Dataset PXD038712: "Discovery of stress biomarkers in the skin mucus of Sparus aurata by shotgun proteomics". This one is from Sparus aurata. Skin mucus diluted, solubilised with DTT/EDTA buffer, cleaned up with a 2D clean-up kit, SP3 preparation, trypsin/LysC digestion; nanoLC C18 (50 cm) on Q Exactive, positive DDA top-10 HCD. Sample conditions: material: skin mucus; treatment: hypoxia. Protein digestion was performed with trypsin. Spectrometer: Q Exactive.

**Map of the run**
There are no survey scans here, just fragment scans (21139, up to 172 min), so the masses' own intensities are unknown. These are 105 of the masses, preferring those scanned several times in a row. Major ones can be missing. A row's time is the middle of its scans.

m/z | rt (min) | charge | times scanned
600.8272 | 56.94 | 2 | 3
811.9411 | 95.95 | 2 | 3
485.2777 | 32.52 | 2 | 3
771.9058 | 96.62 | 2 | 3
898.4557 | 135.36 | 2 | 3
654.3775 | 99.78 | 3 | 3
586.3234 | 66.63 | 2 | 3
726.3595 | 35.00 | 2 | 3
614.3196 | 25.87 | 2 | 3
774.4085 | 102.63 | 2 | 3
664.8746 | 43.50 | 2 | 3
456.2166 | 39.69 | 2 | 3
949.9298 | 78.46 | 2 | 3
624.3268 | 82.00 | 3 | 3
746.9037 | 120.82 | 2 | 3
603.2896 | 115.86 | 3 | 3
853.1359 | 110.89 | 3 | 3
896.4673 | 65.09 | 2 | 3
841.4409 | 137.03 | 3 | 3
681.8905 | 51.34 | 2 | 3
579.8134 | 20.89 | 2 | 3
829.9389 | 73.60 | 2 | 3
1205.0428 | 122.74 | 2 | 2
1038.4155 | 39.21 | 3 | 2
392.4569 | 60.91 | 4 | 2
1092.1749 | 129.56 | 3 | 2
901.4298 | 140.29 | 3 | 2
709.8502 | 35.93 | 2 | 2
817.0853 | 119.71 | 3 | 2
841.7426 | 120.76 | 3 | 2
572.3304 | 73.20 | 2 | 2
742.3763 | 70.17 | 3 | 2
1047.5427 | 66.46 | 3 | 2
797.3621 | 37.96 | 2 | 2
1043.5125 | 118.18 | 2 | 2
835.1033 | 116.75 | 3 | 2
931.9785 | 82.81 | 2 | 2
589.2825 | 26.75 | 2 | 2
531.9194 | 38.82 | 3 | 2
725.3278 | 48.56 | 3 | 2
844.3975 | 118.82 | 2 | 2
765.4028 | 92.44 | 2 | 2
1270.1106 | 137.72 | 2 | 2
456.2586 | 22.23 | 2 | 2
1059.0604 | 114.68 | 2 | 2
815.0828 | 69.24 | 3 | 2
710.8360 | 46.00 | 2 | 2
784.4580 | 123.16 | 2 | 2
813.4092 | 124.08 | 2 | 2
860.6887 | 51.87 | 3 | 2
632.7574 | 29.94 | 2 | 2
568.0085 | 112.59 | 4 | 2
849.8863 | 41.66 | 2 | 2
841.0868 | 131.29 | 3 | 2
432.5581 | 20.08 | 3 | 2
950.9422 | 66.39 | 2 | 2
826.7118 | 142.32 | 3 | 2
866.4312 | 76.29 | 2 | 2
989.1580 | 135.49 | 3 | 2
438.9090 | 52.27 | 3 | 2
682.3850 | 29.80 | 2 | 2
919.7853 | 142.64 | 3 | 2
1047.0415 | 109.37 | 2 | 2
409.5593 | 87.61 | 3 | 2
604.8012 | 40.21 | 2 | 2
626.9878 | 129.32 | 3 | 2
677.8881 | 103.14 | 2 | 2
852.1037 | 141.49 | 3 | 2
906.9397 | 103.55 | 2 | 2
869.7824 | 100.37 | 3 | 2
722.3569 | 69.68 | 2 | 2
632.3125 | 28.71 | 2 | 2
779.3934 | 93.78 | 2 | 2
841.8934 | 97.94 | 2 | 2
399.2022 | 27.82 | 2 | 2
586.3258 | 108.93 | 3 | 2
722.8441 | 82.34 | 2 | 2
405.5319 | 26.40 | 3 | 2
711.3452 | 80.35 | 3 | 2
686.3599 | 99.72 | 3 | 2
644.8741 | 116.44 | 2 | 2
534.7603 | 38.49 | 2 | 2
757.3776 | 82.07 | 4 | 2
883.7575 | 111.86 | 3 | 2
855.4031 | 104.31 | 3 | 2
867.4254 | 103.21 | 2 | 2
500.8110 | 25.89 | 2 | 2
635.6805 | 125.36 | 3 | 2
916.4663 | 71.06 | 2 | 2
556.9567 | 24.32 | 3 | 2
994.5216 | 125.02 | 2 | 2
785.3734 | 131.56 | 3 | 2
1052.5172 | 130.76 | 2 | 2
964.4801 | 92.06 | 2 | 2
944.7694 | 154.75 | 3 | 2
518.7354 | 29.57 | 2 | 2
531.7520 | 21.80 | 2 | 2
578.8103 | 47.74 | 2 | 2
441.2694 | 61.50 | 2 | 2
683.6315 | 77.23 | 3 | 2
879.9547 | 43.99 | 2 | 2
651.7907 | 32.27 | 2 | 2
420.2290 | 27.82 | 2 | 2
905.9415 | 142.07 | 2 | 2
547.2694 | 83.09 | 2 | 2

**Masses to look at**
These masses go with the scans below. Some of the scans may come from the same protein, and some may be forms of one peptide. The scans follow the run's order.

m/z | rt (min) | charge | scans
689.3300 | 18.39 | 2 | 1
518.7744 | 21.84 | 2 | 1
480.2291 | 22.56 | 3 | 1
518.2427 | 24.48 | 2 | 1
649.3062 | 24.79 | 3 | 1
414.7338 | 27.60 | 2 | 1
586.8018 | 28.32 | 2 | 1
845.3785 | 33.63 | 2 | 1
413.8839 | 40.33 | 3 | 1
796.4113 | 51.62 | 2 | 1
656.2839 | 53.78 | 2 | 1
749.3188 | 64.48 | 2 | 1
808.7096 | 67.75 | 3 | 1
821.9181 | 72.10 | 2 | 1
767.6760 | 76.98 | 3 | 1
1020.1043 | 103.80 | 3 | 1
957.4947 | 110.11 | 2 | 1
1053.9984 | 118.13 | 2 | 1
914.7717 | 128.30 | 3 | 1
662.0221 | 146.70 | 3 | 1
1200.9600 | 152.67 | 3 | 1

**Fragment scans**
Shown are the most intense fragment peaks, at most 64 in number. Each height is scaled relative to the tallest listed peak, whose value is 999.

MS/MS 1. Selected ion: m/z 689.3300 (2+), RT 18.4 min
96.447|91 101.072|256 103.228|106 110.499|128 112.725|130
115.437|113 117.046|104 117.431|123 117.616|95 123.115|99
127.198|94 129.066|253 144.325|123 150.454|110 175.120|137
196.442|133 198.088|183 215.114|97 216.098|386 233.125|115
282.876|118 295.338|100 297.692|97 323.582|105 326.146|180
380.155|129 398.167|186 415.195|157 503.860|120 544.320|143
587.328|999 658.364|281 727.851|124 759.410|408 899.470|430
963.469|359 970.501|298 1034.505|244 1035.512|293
Top hit: GASQAGM(+15.99)TAPGTR(+0.98)R
Reliability: good, 90%
Runners-up: none close
Source protein: Calponin (cnn2, A0A671UK19)
Peak labels: 101.07 (a2), 129.07 (b2), 175.12 (y1), 198.09 (b3-H2O), 216.10 (b3), 326.15 (b4-H2O), 398.17 (b5-NH3), 415.20 (b5), 587.33 (y5), 658.36 (y6), 759.41 (y7), 899.47 (y9-CH4SO), 963.47 (y9), 1034.51 (y10), 1035.51 (y10 isotope)

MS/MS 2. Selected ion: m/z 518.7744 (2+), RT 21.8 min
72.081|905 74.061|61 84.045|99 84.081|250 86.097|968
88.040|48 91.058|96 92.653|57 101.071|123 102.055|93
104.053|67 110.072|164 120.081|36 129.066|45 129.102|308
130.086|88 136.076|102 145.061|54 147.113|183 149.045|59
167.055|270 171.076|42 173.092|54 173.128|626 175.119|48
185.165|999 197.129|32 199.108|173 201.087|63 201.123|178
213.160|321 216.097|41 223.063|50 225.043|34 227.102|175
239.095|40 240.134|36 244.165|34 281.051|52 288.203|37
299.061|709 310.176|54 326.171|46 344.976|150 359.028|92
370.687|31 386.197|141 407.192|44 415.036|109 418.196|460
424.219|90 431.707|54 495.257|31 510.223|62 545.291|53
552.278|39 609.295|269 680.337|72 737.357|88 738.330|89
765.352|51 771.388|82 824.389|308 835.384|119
Top hit: VLSGAGGANYK
Reliability: firm, 99%
Runners-up: none close
Source protein: Elongation factor Tu (TUFM, A0A671VS84)
Peak labels: 72.08 (immonium V), 84.08 (immonium K-NH3), 86.10 (immonium L/I), 101.07 (internal GA-CO), 129.07 (internal GA), 129.10 (y1-H2O), 130.09 (y1-NH3), 136.08 (immonium Y), 145.06 (internal SG), 147.11 (y1), 173.13 (internal LS-CO), 185.17 (a2), 201.12 (internal LS), 213.16 (b2), 216.10 (internal SGA), 310.18 (y2), 407.19 (y3-NH3), 424.22 (y3), 495.26 (y4), 552.28 (y5), 609.30 (y6), 680.34 (y7), 737.36 (y8), 824.39 (y9)

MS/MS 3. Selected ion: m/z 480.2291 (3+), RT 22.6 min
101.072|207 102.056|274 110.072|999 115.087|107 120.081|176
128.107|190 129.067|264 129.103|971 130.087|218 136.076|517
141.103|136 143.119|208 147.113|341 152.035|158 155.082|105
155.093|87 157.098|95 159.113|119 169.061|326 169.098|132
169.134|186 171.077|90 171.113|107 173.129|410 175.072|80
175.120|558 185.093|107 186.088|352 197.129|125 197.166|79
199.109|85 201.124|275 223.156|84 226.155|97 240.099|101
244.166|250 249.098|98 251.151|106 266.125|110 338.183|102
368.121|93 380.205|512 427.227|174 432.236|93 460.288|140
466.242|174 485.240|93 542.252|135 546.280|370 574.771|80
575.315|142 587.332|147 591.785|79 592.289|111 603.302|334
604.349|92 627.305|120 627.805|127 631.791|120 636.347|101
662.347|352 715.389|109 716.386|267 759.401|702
Top hit: GQAVDDHLHQYR
Reliability: good, 90%
Runners-up: none close
Source protein: Serine protease (A0A671UG54)
Peak labels: 101.07 (immonium Q), 110.07 (immonium H), 136.08 (immonium Y), 169.06 (b2-NH3), 175.12 (y1), 186.09 (b2), 240.10 (b3-NH3), 338.18 (y2), 368.12 (internal DDH), 427.23 (y6++), 466.24 (y3), 542.25 (y8++), 591.79 (y9++), 592.29 (y9++ isotope), 603.30 (y4), 627.31 (y10++), 627.81 (y10++ isotope), 716.39 (y5)

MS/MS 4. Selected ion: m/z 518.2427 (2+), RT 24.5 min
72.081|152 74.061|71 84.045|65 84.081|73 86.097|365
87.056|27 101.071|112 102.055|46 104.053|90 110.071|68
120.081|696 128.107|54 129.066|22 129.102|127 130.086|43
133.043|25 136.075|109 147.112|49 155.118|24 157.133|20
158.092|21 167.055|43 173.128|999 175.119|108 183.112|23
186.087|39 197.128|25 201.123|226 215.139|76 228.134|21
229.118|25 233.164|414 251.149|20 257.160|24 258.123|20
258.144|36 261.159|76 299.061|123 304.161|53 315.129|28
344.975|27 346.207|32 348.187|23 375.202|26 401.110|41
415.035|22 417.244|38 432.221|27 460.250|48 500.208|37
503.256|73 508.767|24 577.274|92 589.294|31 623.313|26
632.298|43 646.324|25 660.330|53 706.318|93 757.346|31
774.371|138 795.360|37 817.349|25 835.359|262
Top hit: TVEEC(+57.02)IER
Reliability: firm, 99%
Runners-up: none close
Source protein: threonine--tRNA ligase (TARS1, A0A671XGP8)
Peak labels: 72.08 (immonium V), 74.06 (a1), 84.05 (immonium E-H2O), 86.10 (immonium L/I), 102.06 (immonium E), 133.04 (immonium C(cam)), 158.09 (y1-NH3), 173.13 (a2), 175.12 (y1), 183.11 (b2-H2O), 201.12 (b2), 229.12 (internal VE), 304.16 (y2), 417.24 (y3), 577.27 (y4), 706.32 (y5), 817.35 (y6-H2O), 835.36 (y6)
Probable co-eluting peptide: FLNAENAQK [z=2] - 147.11 (y1), 261.16 (b2), 346.21 (y3), 375.20 (b3), 460.25 (y4), 589.29 (y5), 660.33 (y6), 774.37 (y7)

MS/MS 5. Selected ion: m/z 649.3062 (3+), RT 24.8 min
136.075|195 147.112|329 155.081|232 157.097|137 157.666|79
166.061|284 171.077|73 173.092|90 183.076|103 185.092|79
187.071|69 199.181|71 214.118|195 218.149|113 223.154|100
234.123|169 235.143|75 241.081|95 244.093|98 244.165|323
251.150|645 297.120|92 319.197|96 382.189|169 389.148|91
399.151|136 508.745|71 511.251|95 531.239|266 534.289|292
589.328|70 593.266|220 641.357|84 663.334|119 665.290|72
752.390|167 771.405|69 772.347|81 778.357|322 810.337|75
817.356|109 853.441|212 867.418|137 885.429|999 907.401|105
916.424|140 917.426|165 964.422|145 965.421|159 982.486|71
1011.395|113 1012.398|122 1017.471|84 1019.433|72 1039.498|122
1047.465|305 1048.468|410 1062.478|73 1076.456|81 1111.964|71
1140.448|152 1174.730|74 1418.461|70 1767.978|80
Top hit: ILREEEDPGEDEGSATAK
Reliability: firm, 99%
Runners-up: none close
Source protein: NCK interacting protein with SH3 domain (NCKIPSD, A0A671YPU9)
Peak labels: 147.11 (y1), 199.18 (a2), 218.15 (y2), 319.20 (y3), 399.15 (internal EDPG), 511.25 (b9-H2O++), 531.24 (y11++), 534.29 (y6), 641.36 (b5), 663.33 (y7), 752.39 (b6-H2O), 778.36 (y8), 867.42 (b7-H2O), 885.43 (b7), 907.40 (y9), 964.42 (y10), 965.42 (y10 isotope), 982.49 (b8), 1039.50 (b9)

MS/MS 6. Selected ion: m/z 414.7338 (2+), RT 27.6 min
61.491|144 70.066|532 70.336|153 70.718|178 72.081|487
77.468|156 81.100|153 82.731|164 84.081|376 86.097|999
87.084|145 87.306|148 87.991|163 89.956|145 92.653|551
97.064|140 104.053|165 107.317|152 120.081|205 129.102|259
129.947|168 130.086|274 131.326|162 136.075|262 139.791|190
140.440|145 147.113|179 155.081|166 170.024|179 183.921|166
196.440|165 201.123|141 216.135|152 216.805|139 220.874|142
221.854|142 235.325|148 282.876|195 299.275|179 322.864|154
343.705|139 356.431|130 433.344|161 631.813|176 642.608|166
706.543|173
Top hit: unidentified

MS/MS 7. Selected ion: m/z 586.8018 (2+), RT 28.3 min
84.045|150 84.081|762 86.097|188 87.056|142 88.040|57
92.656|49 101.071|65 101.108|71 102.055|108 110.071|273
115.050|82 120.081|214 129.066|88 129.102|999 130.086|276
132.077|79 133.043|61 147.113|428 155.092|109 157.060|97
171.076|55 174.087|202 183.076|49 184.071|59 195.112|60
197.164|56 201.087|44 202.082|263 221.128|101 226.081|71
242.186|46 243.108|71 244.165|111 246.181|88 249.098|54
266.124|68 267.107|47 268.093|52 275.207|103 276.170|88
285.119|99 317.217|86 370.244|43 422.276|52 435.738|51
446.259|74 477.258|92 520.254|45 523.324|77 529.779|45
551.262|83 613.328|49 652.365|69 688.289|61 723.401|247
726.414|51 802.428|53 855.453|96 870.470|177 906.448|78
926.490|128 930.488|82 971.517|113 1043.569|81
Top hit: NSTFAETFKK
Reliability: firm, 99%
Runners-up: none close
Source protein: Transketolase (TKTL2, A0A671UQV0)
Peak labels: 84.05 (immonium E-H2O), 84.08 (immonium K-NH3), 87.06 (a1), 101.11 (immonium K), 102.06 (immonium E), 120.08 (immonium F), 129.10 (y1-H2O), 130.09 (y1-NH3), 147.11 (y1), 174.09 (a2), 184.07 (b2-H2O), 202.08 (b2), 275.21 (y2), 285.12 (b3-H2O), 422.28 (y3), 435.74 (y7++), 477.26 (y8-H2O++), 523.32 (y4), 529.78 (y9++), 652.37 (y5), 723.40 (y6), 870.47 (y7), 971.52 (y8)

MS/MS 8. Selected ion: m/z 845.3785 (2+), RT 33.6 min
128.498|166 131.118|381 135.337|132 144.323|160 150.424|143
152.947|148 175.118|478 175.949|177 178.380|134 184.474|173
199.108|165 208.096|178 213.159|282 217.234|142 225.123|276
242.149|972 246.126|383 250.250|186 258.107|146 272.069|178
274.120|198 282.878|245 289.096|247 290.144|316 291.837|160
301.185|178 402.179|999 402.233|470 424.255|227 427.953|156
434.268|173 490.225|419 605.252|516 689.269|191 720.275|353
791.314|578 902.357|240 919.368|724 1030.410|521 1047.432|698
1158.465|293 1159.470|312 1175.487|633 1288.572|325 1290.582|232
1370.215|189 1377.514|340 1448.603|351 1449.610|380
Top hit: IQC(+57.02)LQQQADDAEDR
Reliability: firm, 99%
Runners-up: none close
Source protein: a variant or close relative of Tropomyosin 4b (tpm4b, A0A671YX44)
Peak labels: 175.12 (y1), 225.12 (b2-NH3), 242.15 (b2), 246.13 (internal C(+57.02)L-CO), 274.12 (internal C(+57.02)L), 289.10 (internal QC(+57.02)), 290.14 (y2), 402.18 (b3), 490.23 (y4), 605.25 (y5), 720.28 (y6), 791.31 (y7), 919.37 (y8), 1030.41 (y9-NH3), 1047.43 (y9), 1158.47 (y10-NH3), 1159.47 (y10-NH3 isotope), 1175.49 (y10), 1288.57 (y11), 1448.60 (y12), 1449.61 (y12 isotope)

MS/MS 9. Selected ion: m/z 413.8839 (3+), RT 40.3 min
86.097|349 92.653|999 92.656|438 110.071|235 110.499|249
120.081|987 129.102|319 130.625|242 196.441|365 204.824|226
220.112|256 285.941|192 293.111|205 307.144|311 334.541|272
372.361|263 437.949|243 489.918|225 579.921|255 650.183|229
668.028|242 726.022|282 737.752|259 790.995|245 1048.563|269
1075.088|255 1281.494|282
Top hit: KKVGNVC(+57.02)FC(+57.02)K
Reliability: tentative, 60%
Runners-up: something unlisted (tentative, 40%)
Source protein: Uncharacterized protein (A0A671XAA4), if the peptide is right
Peak labels: 120.08 (immonium F), 129.10 (b2++), 307.14 (y2)

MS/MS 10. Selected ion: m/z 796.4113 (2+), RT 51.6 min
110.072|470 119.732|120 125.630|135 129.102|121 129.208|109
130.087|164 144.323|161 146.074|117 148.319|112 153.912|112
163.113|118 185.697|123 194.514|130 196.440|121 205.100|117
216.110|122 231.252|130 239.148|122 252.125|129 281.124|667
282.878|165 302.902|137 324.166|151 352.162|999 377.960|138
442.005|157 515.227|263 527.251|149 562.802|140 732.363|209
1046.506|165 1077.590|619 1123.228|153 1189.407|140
Top hit: (+42.01)-THAYPFLSTEQKK
Reliability: good, 90%
Runners-up: none close
Source protein: Fructose-bisphosphate aldolase (ALDOA, A0A671VEZ0)
Peak labels: 110.07 (immonium H), 129.10 (y1-H2O), 130.09 (y1-NH3), 281.12 (b2), 324.17 (a3), 352.16 (b3), 515.23 (b4), 1077.59 (y9)

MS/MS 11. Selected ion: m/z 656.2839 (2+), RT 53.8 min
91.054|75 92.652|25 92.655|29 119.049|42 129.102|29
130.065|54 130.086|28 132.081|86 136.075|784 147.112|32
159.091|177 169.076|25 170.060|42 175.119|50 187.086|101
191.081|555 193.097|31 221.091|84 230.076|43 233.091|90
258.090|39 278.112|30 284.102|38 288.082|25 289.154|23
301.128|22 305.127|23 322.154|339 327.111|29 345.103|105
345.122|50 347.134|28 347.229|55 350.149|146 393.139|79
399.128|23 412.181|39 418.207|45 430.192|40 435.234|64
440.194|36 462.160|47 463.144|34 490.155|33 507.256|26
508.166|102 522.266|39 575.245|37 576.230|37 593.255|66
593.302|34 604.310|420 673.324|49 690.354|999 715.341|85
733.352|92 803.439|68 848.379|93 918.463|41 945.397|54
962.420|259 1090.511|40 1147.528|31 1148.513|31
Top hit: YWNDEPC(+57.02)SLK
Reliability: firm, 99%
Runners-up: none close
Source protein: Galactose-specific lectin nattectin-like (LOC115585363, A0A671YZV5)
Peak labels: 129.10 (y1-H2O), 130.09 (y1-NH3), 136.08 (immonium Y), 147.11 (y1), 159.09 (immonium W), 230.08 (internal ND), 258.09 (internal PC(+57.02)), 301.13 (internal WN), 322.15 (a2), 327.11 (internal PC(+57.02)S-H2O), 345.12 (internal PC(+57.02)S), 347.23 (y3), 350.15 (b2), 507.26 (y4), 604.31 (y5), 715.34 (y6-H2O), 733.35 (y6), 848.38 (y7), 945.40 (y8-NH3), 962.42 (y8)

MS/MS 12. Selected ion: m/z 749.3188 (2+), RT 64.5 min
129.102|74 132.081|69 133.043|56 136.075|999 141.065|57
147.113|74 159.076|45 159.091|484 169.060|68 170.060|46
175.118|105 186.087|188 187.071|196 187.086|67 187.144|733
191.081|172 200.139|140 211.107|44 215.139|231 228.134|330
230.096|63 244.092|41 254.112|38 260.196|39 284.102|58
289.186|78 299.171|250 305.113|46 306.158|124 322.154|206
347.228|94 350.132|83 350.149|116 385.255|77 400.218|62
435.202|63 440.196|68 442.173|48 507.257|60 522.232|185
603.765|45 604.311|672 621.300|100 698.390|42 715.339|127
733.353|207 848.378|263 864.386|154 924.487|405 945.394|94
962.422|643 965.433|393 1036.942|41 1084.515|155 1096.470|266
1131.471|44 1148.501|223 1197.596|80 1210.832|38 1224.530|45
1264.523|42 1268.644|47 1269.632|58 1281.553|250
Compared with scan 11, the neutral mass is about 186.07 Da heavier. The peaks in common include scan 11's y1, y3, y4, y5, y6, y7 and y8.
Top hit: GEYWNDEPC(+57.02)SLK
Reliability: firm, 99%
Runners-up: none close
Source protein: Galactose-specific lectin nattectin-like (LOC115585363, A0A671YZV5)
Peak labels: 129.10 (y1-H2O), 133.04 (immonium C(cam)), 136.08 (immonium Y), 147.11 (y1), 159.08 (a2), 159.09 (immonium W), 169.06 (b2-H2O), 187.07 (b2), 260.20 (y2), 322.15 (internal YW-CO), 347.23 (y3), 350.13 (b3), 350.15 (internal YW), 507.26 (y4), 604.31 (y5), 715.34 (y6-H2O), 733.35 (y6), 848.38 (y7), 945.39 (y8-NH3), 962.42 (y8), 1131.47 (y9-NH3), 1148.50 (y9)
Probable co-eluting peptide: TLGQMTDQVSEMR [z=2] - 175.12 (y1), 215.14 (b2), 306.16 (y2), 400.22 (b4), 435.20 (y3), 522.23 (y4), 621.30 (y5), 864.39 (y7), 965.43 (y8), 1096.47 (y9), 1224.53 (y10), 1281.55 (y11)

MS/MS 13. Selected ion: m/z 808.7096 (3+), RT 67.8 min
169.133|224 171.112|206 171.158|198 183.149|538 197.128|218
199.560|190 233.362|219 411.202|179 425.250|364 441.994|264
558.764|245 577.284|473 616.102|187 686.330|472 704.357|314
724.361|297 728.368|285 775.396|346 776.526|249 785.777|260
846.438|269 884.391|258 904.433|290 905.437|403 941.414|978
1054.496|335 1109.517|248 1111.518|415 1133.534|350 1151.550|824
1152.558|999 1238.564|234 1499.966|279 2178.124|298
Top hit: no peptide assigned

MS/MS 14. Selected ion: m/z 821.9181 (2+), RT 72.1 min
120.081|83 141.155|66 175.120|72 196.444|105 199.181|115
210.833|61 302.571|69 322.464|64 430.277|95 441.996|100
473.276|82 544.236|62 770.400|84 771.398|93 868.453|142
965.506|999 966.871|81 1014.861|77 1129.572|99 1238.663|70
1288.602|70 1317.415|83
Top hit: LLQC(+57.02)YPPPEDAALR
Reliability: good, 90%
Runners-up: none close
Source protein: AP-2 complex subunit alpha (AP2A2, A0A671U2W7)
Peak labels: 175.12 (y1), 199.18 (a2), 430.28 (y4), 771.40 (y7), 868.45 (y8), 965.51 (y9), 1288.60 (y11)

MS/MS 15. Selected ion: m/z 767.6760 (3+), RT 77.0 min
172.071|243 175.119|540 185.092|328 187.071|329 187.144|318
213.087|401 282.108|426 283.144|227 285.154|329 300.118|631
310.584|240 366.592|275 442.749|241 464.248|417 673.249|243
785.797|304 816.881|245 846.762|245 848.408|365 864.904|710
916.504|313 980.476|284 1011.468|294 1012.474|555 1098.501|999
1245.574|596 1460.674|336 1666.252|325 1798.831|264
Top hit: EGSPDSPATDVFSYSEEAEKR
Reliability: good, 90%
Runners-up: none close
Source protein: 26S proteasome non-ATPase regulatory subunit 12 (PSMD12, A0A2R2YUM9)
Peak labels: 175.12 (y1), 187.07 (b2), 282.11 (internal SPD-H2O), 300.12 (internal SPD), 848.41 (y7), 864.90 (y15++), 1011.47 (y8), 1098.50 (y9), 1245.57 (y10)

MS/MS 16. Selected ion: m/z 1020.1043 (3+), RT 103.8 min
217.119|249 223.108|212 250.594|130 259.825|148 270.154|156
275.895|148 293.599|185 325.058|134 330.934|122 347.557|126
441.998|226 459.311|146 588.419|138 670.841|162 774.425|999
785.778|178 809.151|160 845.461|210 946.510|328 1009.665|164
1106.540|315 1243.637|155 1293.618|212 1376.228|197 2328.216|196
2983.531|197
Top hit: SATTC(+57.02)NEC(+57.02)IQSGPEC(+57.02)AWC(+57.02)TAPQFNIR
Reliability: tentative, 60%
Runners-up: something unlisted (tentative, 40%)
Source protein: Integrin beta N-terminal domain-containing protein (A0A671VQD2), if the peptide is right
Peak labels: 774.43 (y6), 845.46 (y7), 946.51 (y8), 1106.54 (y9)

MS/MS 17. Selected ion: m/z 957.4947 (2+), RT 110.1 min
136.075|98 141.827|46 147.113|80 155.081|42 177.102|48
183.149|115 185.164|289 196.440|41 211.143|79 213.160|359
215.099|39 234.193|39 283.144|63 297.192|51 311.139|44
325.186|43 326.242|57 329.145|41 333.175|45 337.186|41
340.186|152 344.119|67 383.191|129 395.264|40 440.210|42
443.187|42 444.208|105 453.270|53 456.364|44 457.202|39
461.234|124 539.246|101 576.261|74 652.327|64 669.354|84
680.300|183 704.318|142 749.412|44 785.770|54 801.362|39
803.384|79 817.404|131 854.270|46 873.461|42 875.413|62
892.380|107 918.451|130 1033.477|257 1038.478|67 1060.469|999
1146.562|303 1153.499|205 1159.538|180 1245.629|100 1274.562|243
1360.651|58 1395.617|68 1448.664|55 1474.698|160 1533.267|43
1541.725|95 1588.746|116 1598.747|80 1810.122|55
Top hit: LVLNGGDVLDTLQDQGEK
Reliability: firm, 99%
Runners-up: none close
Source protein: Glutamate--cysteine ligase (GCLC, A0A671YMF6)
Peak labels: 147.11 (y1), 185.16 (a2), 213.16 (b2), 326.24 (b3), 329.15 (internal GGDV), 333.18 (y3), 344.12 (internal NGGD), 444.21 (y4-NH3), 461.23 (y4), 576.26 (y5), 652.33 (b7-NH3), 669.35 (b7), 704.32 (y6), 817.40 (y7), 918.45 (y8), 1033.48 (y9), 1146.56 (y10), 1245.63 (y11), 1360.65 (y12), 1474.70 (y14), 1588.75 (y15)
Probable co-eluting peptide: GFIGPGIDVPAPDMSTGER [z=2] - 680.30 (y6), 892.38 (y8), 1060.47 (y10), 1159.54 (y11), 1274.56 (y12), 1541.73 (y15), 1598.75 (y16)

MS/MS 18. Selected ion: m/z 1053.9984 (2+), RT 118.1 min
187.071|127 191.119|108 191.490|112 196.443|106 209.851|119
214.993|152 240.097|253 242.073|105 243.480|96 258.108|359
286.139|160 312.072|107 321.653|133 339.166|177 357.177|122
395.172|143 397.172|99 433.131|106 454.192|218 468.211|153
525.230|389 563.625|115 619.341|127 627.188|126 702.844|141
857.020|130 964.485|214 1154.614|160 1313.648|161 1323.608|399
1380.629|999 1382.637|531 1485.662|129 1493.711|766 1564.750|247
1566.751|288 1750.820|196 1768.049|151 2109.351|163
Top hit: EQVDAALGSEEMVETLTER
Reliability: good, 90%
Runners-up: none close
Source protein: Dynactin subunit 1 (DCTN1, A0A671VPS1)
Peak labels: 187.07 (internal DA), 240.10 (b2-H2O), 258.11 (b2), 286.14 (internal VDA), 339.17 (b3-H2O), 357.18 (b3), 454.19 (b4-H2O), 525.23 (b5-H2O), 619.34 (y5), 1323.61 (y11), 1380.63 (y12), 1493.71 (y13), 1564.75 (y14), 1750.82 (y16)

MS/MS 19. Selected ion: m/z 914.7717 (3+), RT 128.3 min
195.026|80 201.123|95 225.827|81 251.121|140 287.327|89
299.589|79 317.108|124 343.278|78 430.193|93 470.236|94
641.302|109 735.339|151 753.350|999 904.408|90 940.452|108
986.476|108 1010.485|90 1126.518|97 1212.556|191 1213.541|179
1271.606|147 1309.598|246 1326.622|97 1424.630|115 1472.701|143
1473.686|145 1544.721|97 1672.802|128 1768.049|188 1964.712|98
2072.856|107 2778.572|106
Top hit: LSNDPGWSNVTVFLSDASVPGEGEHK
Reliability: good, 90%
Runners-up: none close
Source protein: 5'-3' exoribonuclease (XRN2, A0A671WZZ8)
Peak labels: 201.12 (b2), 317.11 (internal SND), 430.19 (b4), 470.24 (y4), 641.30 (internal PGWSNV), 735.34 (y7-H2O), 753.35 (y7), 1010.49 (y10), 1212.56 (y12), 1271.61 (y24++), 1472.70 (y14), 1672.80 (y16)

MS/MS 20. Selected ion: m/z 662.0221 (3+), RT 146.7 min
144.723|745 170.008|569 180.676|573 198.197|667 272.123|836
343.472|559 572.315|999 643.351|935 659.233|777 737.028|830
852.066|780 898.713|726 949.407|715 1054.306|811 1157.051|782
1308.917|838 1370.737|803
Top hit: DGVILC(+57.02)ELINTLAPNSVR
Reliability: tentative, 60%
Runners-up: something unlisted (tentative, 40%)
Source protein: Calponin (cnn2, A0A671UK19), if the peptide is right
Peak labels: 272.12 (b3), 572.32 (y5), 643.35 (y6)

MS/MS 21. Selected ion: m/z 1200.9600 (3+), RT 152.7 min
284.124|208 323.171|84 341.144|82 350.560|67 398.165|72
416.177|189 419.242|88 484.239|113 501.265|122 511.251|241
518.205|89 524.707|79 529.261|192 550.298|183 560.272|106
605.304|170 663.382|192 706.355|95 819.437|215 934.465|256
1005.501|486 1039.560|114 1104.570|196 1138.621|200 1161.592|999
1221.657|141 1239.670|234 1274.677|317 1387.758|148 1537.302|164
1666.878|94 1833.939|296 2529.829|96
Top hit: GSAEALPPGAQVLTFQVTPADYLLGVADLTGELMR
Reliability: good, 90%
Runners-up: none close
Source protein: Translin-associated protein X (TSNAX, A0A671VLK0)
Peak labels: 284.12 (internal PAD), 323.17 (internal PPGA), 398.17 (b5-H2O), 416.18 (b5), 419.24 (y3), 501.27 (a6), 511.25 (b6-H2O), 529.26 (b6), 550.30 (internal PPGAQV), 560.27 (internal PADYL), 605.30 (y5), 706.36 (y6), 819.44 (y7), 934.47 (y8), 1005.50 (y9), 1104.57 (y10), 1161.59 (y11), 1274.68 (y12), 1387.76 (y13), 1666.88 (b17), 1833.94 (y17)

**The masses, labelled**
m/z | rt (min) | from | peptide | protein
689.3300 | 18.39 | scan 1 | GASQAGM(+15.99)TAPGTR(+0.98)R | cnn2
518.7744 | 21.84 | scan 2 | VLSGAGGANYK | TUFM
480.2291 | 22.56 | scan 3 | GQAVDDHLHQYR | Serine protease (A0A671UG54)
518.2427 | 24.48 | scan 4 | TVEEC(+57.02)IER | TARS1
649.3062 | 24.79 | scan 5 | ILREEEDPGEDEGSATAK | NCKIPSD
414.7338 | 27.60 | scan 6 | unassigned | -
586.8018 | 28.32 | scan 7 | NSTFAETFKK | TKTL2
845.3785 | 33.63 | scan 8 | IQC(+57.02)LQQQADDAEDR | a variant or close relative of tpm4b
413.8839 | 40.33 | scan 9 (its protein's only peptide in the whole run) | KKVGNVC(+57.02)FC(+57.02)K (uncertain) | Uncharacterized protein (A0A671XAA4), if the peptide is right (rests on one peptide)
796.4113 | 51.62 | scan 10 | (+42.01)-THAYPFLSTEQKK | ALDOA
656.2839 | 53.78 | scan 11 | YWNDEPC(+57.02)SLK | Galactose-specific lectin nattectin-like (A0A671YZV5)
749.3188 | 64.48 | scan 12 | GEYWNDEPC(+57.02)SLK | Galactose-specific lectin nattectin-like (A0A671YZV5)
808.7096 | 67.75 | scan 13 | unassigned | -
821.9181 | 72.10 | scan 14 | LLQC(+57.02)YPPPEDAALR | AP2A2
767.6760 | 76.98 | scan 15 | EGSPDSPATDVFSYSEEAEKR | PSMD12
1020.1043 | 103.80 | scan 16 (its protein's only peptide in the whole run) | SATTC(+57.02)NEC(+57.02)IQSGPEC(+57.02)AWC(+57.02)TAPQFNIR (uncertain) | Integrin beta N-terminal domain-containing protein (A0A671VQD2), if the peptide is right (rests on one peptide)
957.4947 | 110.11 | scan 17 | LVLNGGDVLDTLQDQGEK | GCLC
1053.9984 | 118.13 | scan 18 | EQVDAALGSEEMVETLTER | DCTN1
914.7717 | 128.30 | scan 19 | LSNDPGWSNVTVFLSDASVPGEGEHK | XRN2
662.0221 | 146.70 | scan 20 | DGVILC(+57.02)ELINTLAPNSVR (uncertain) | cnn2, if the peptide is right
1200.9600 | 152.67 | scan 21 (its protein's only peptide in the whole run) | GSAEALPPGAQVLTFQVTPADYLLGVADLTGELMR | TSNAX (rests on one peptide)

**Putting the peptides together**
- Scans 11 and 12: 2 peptides of Galactose-specific lectin nattectin-like (LOC115585363, A0A671YZV5). These scans cover residues 156-167 of its 176 residues.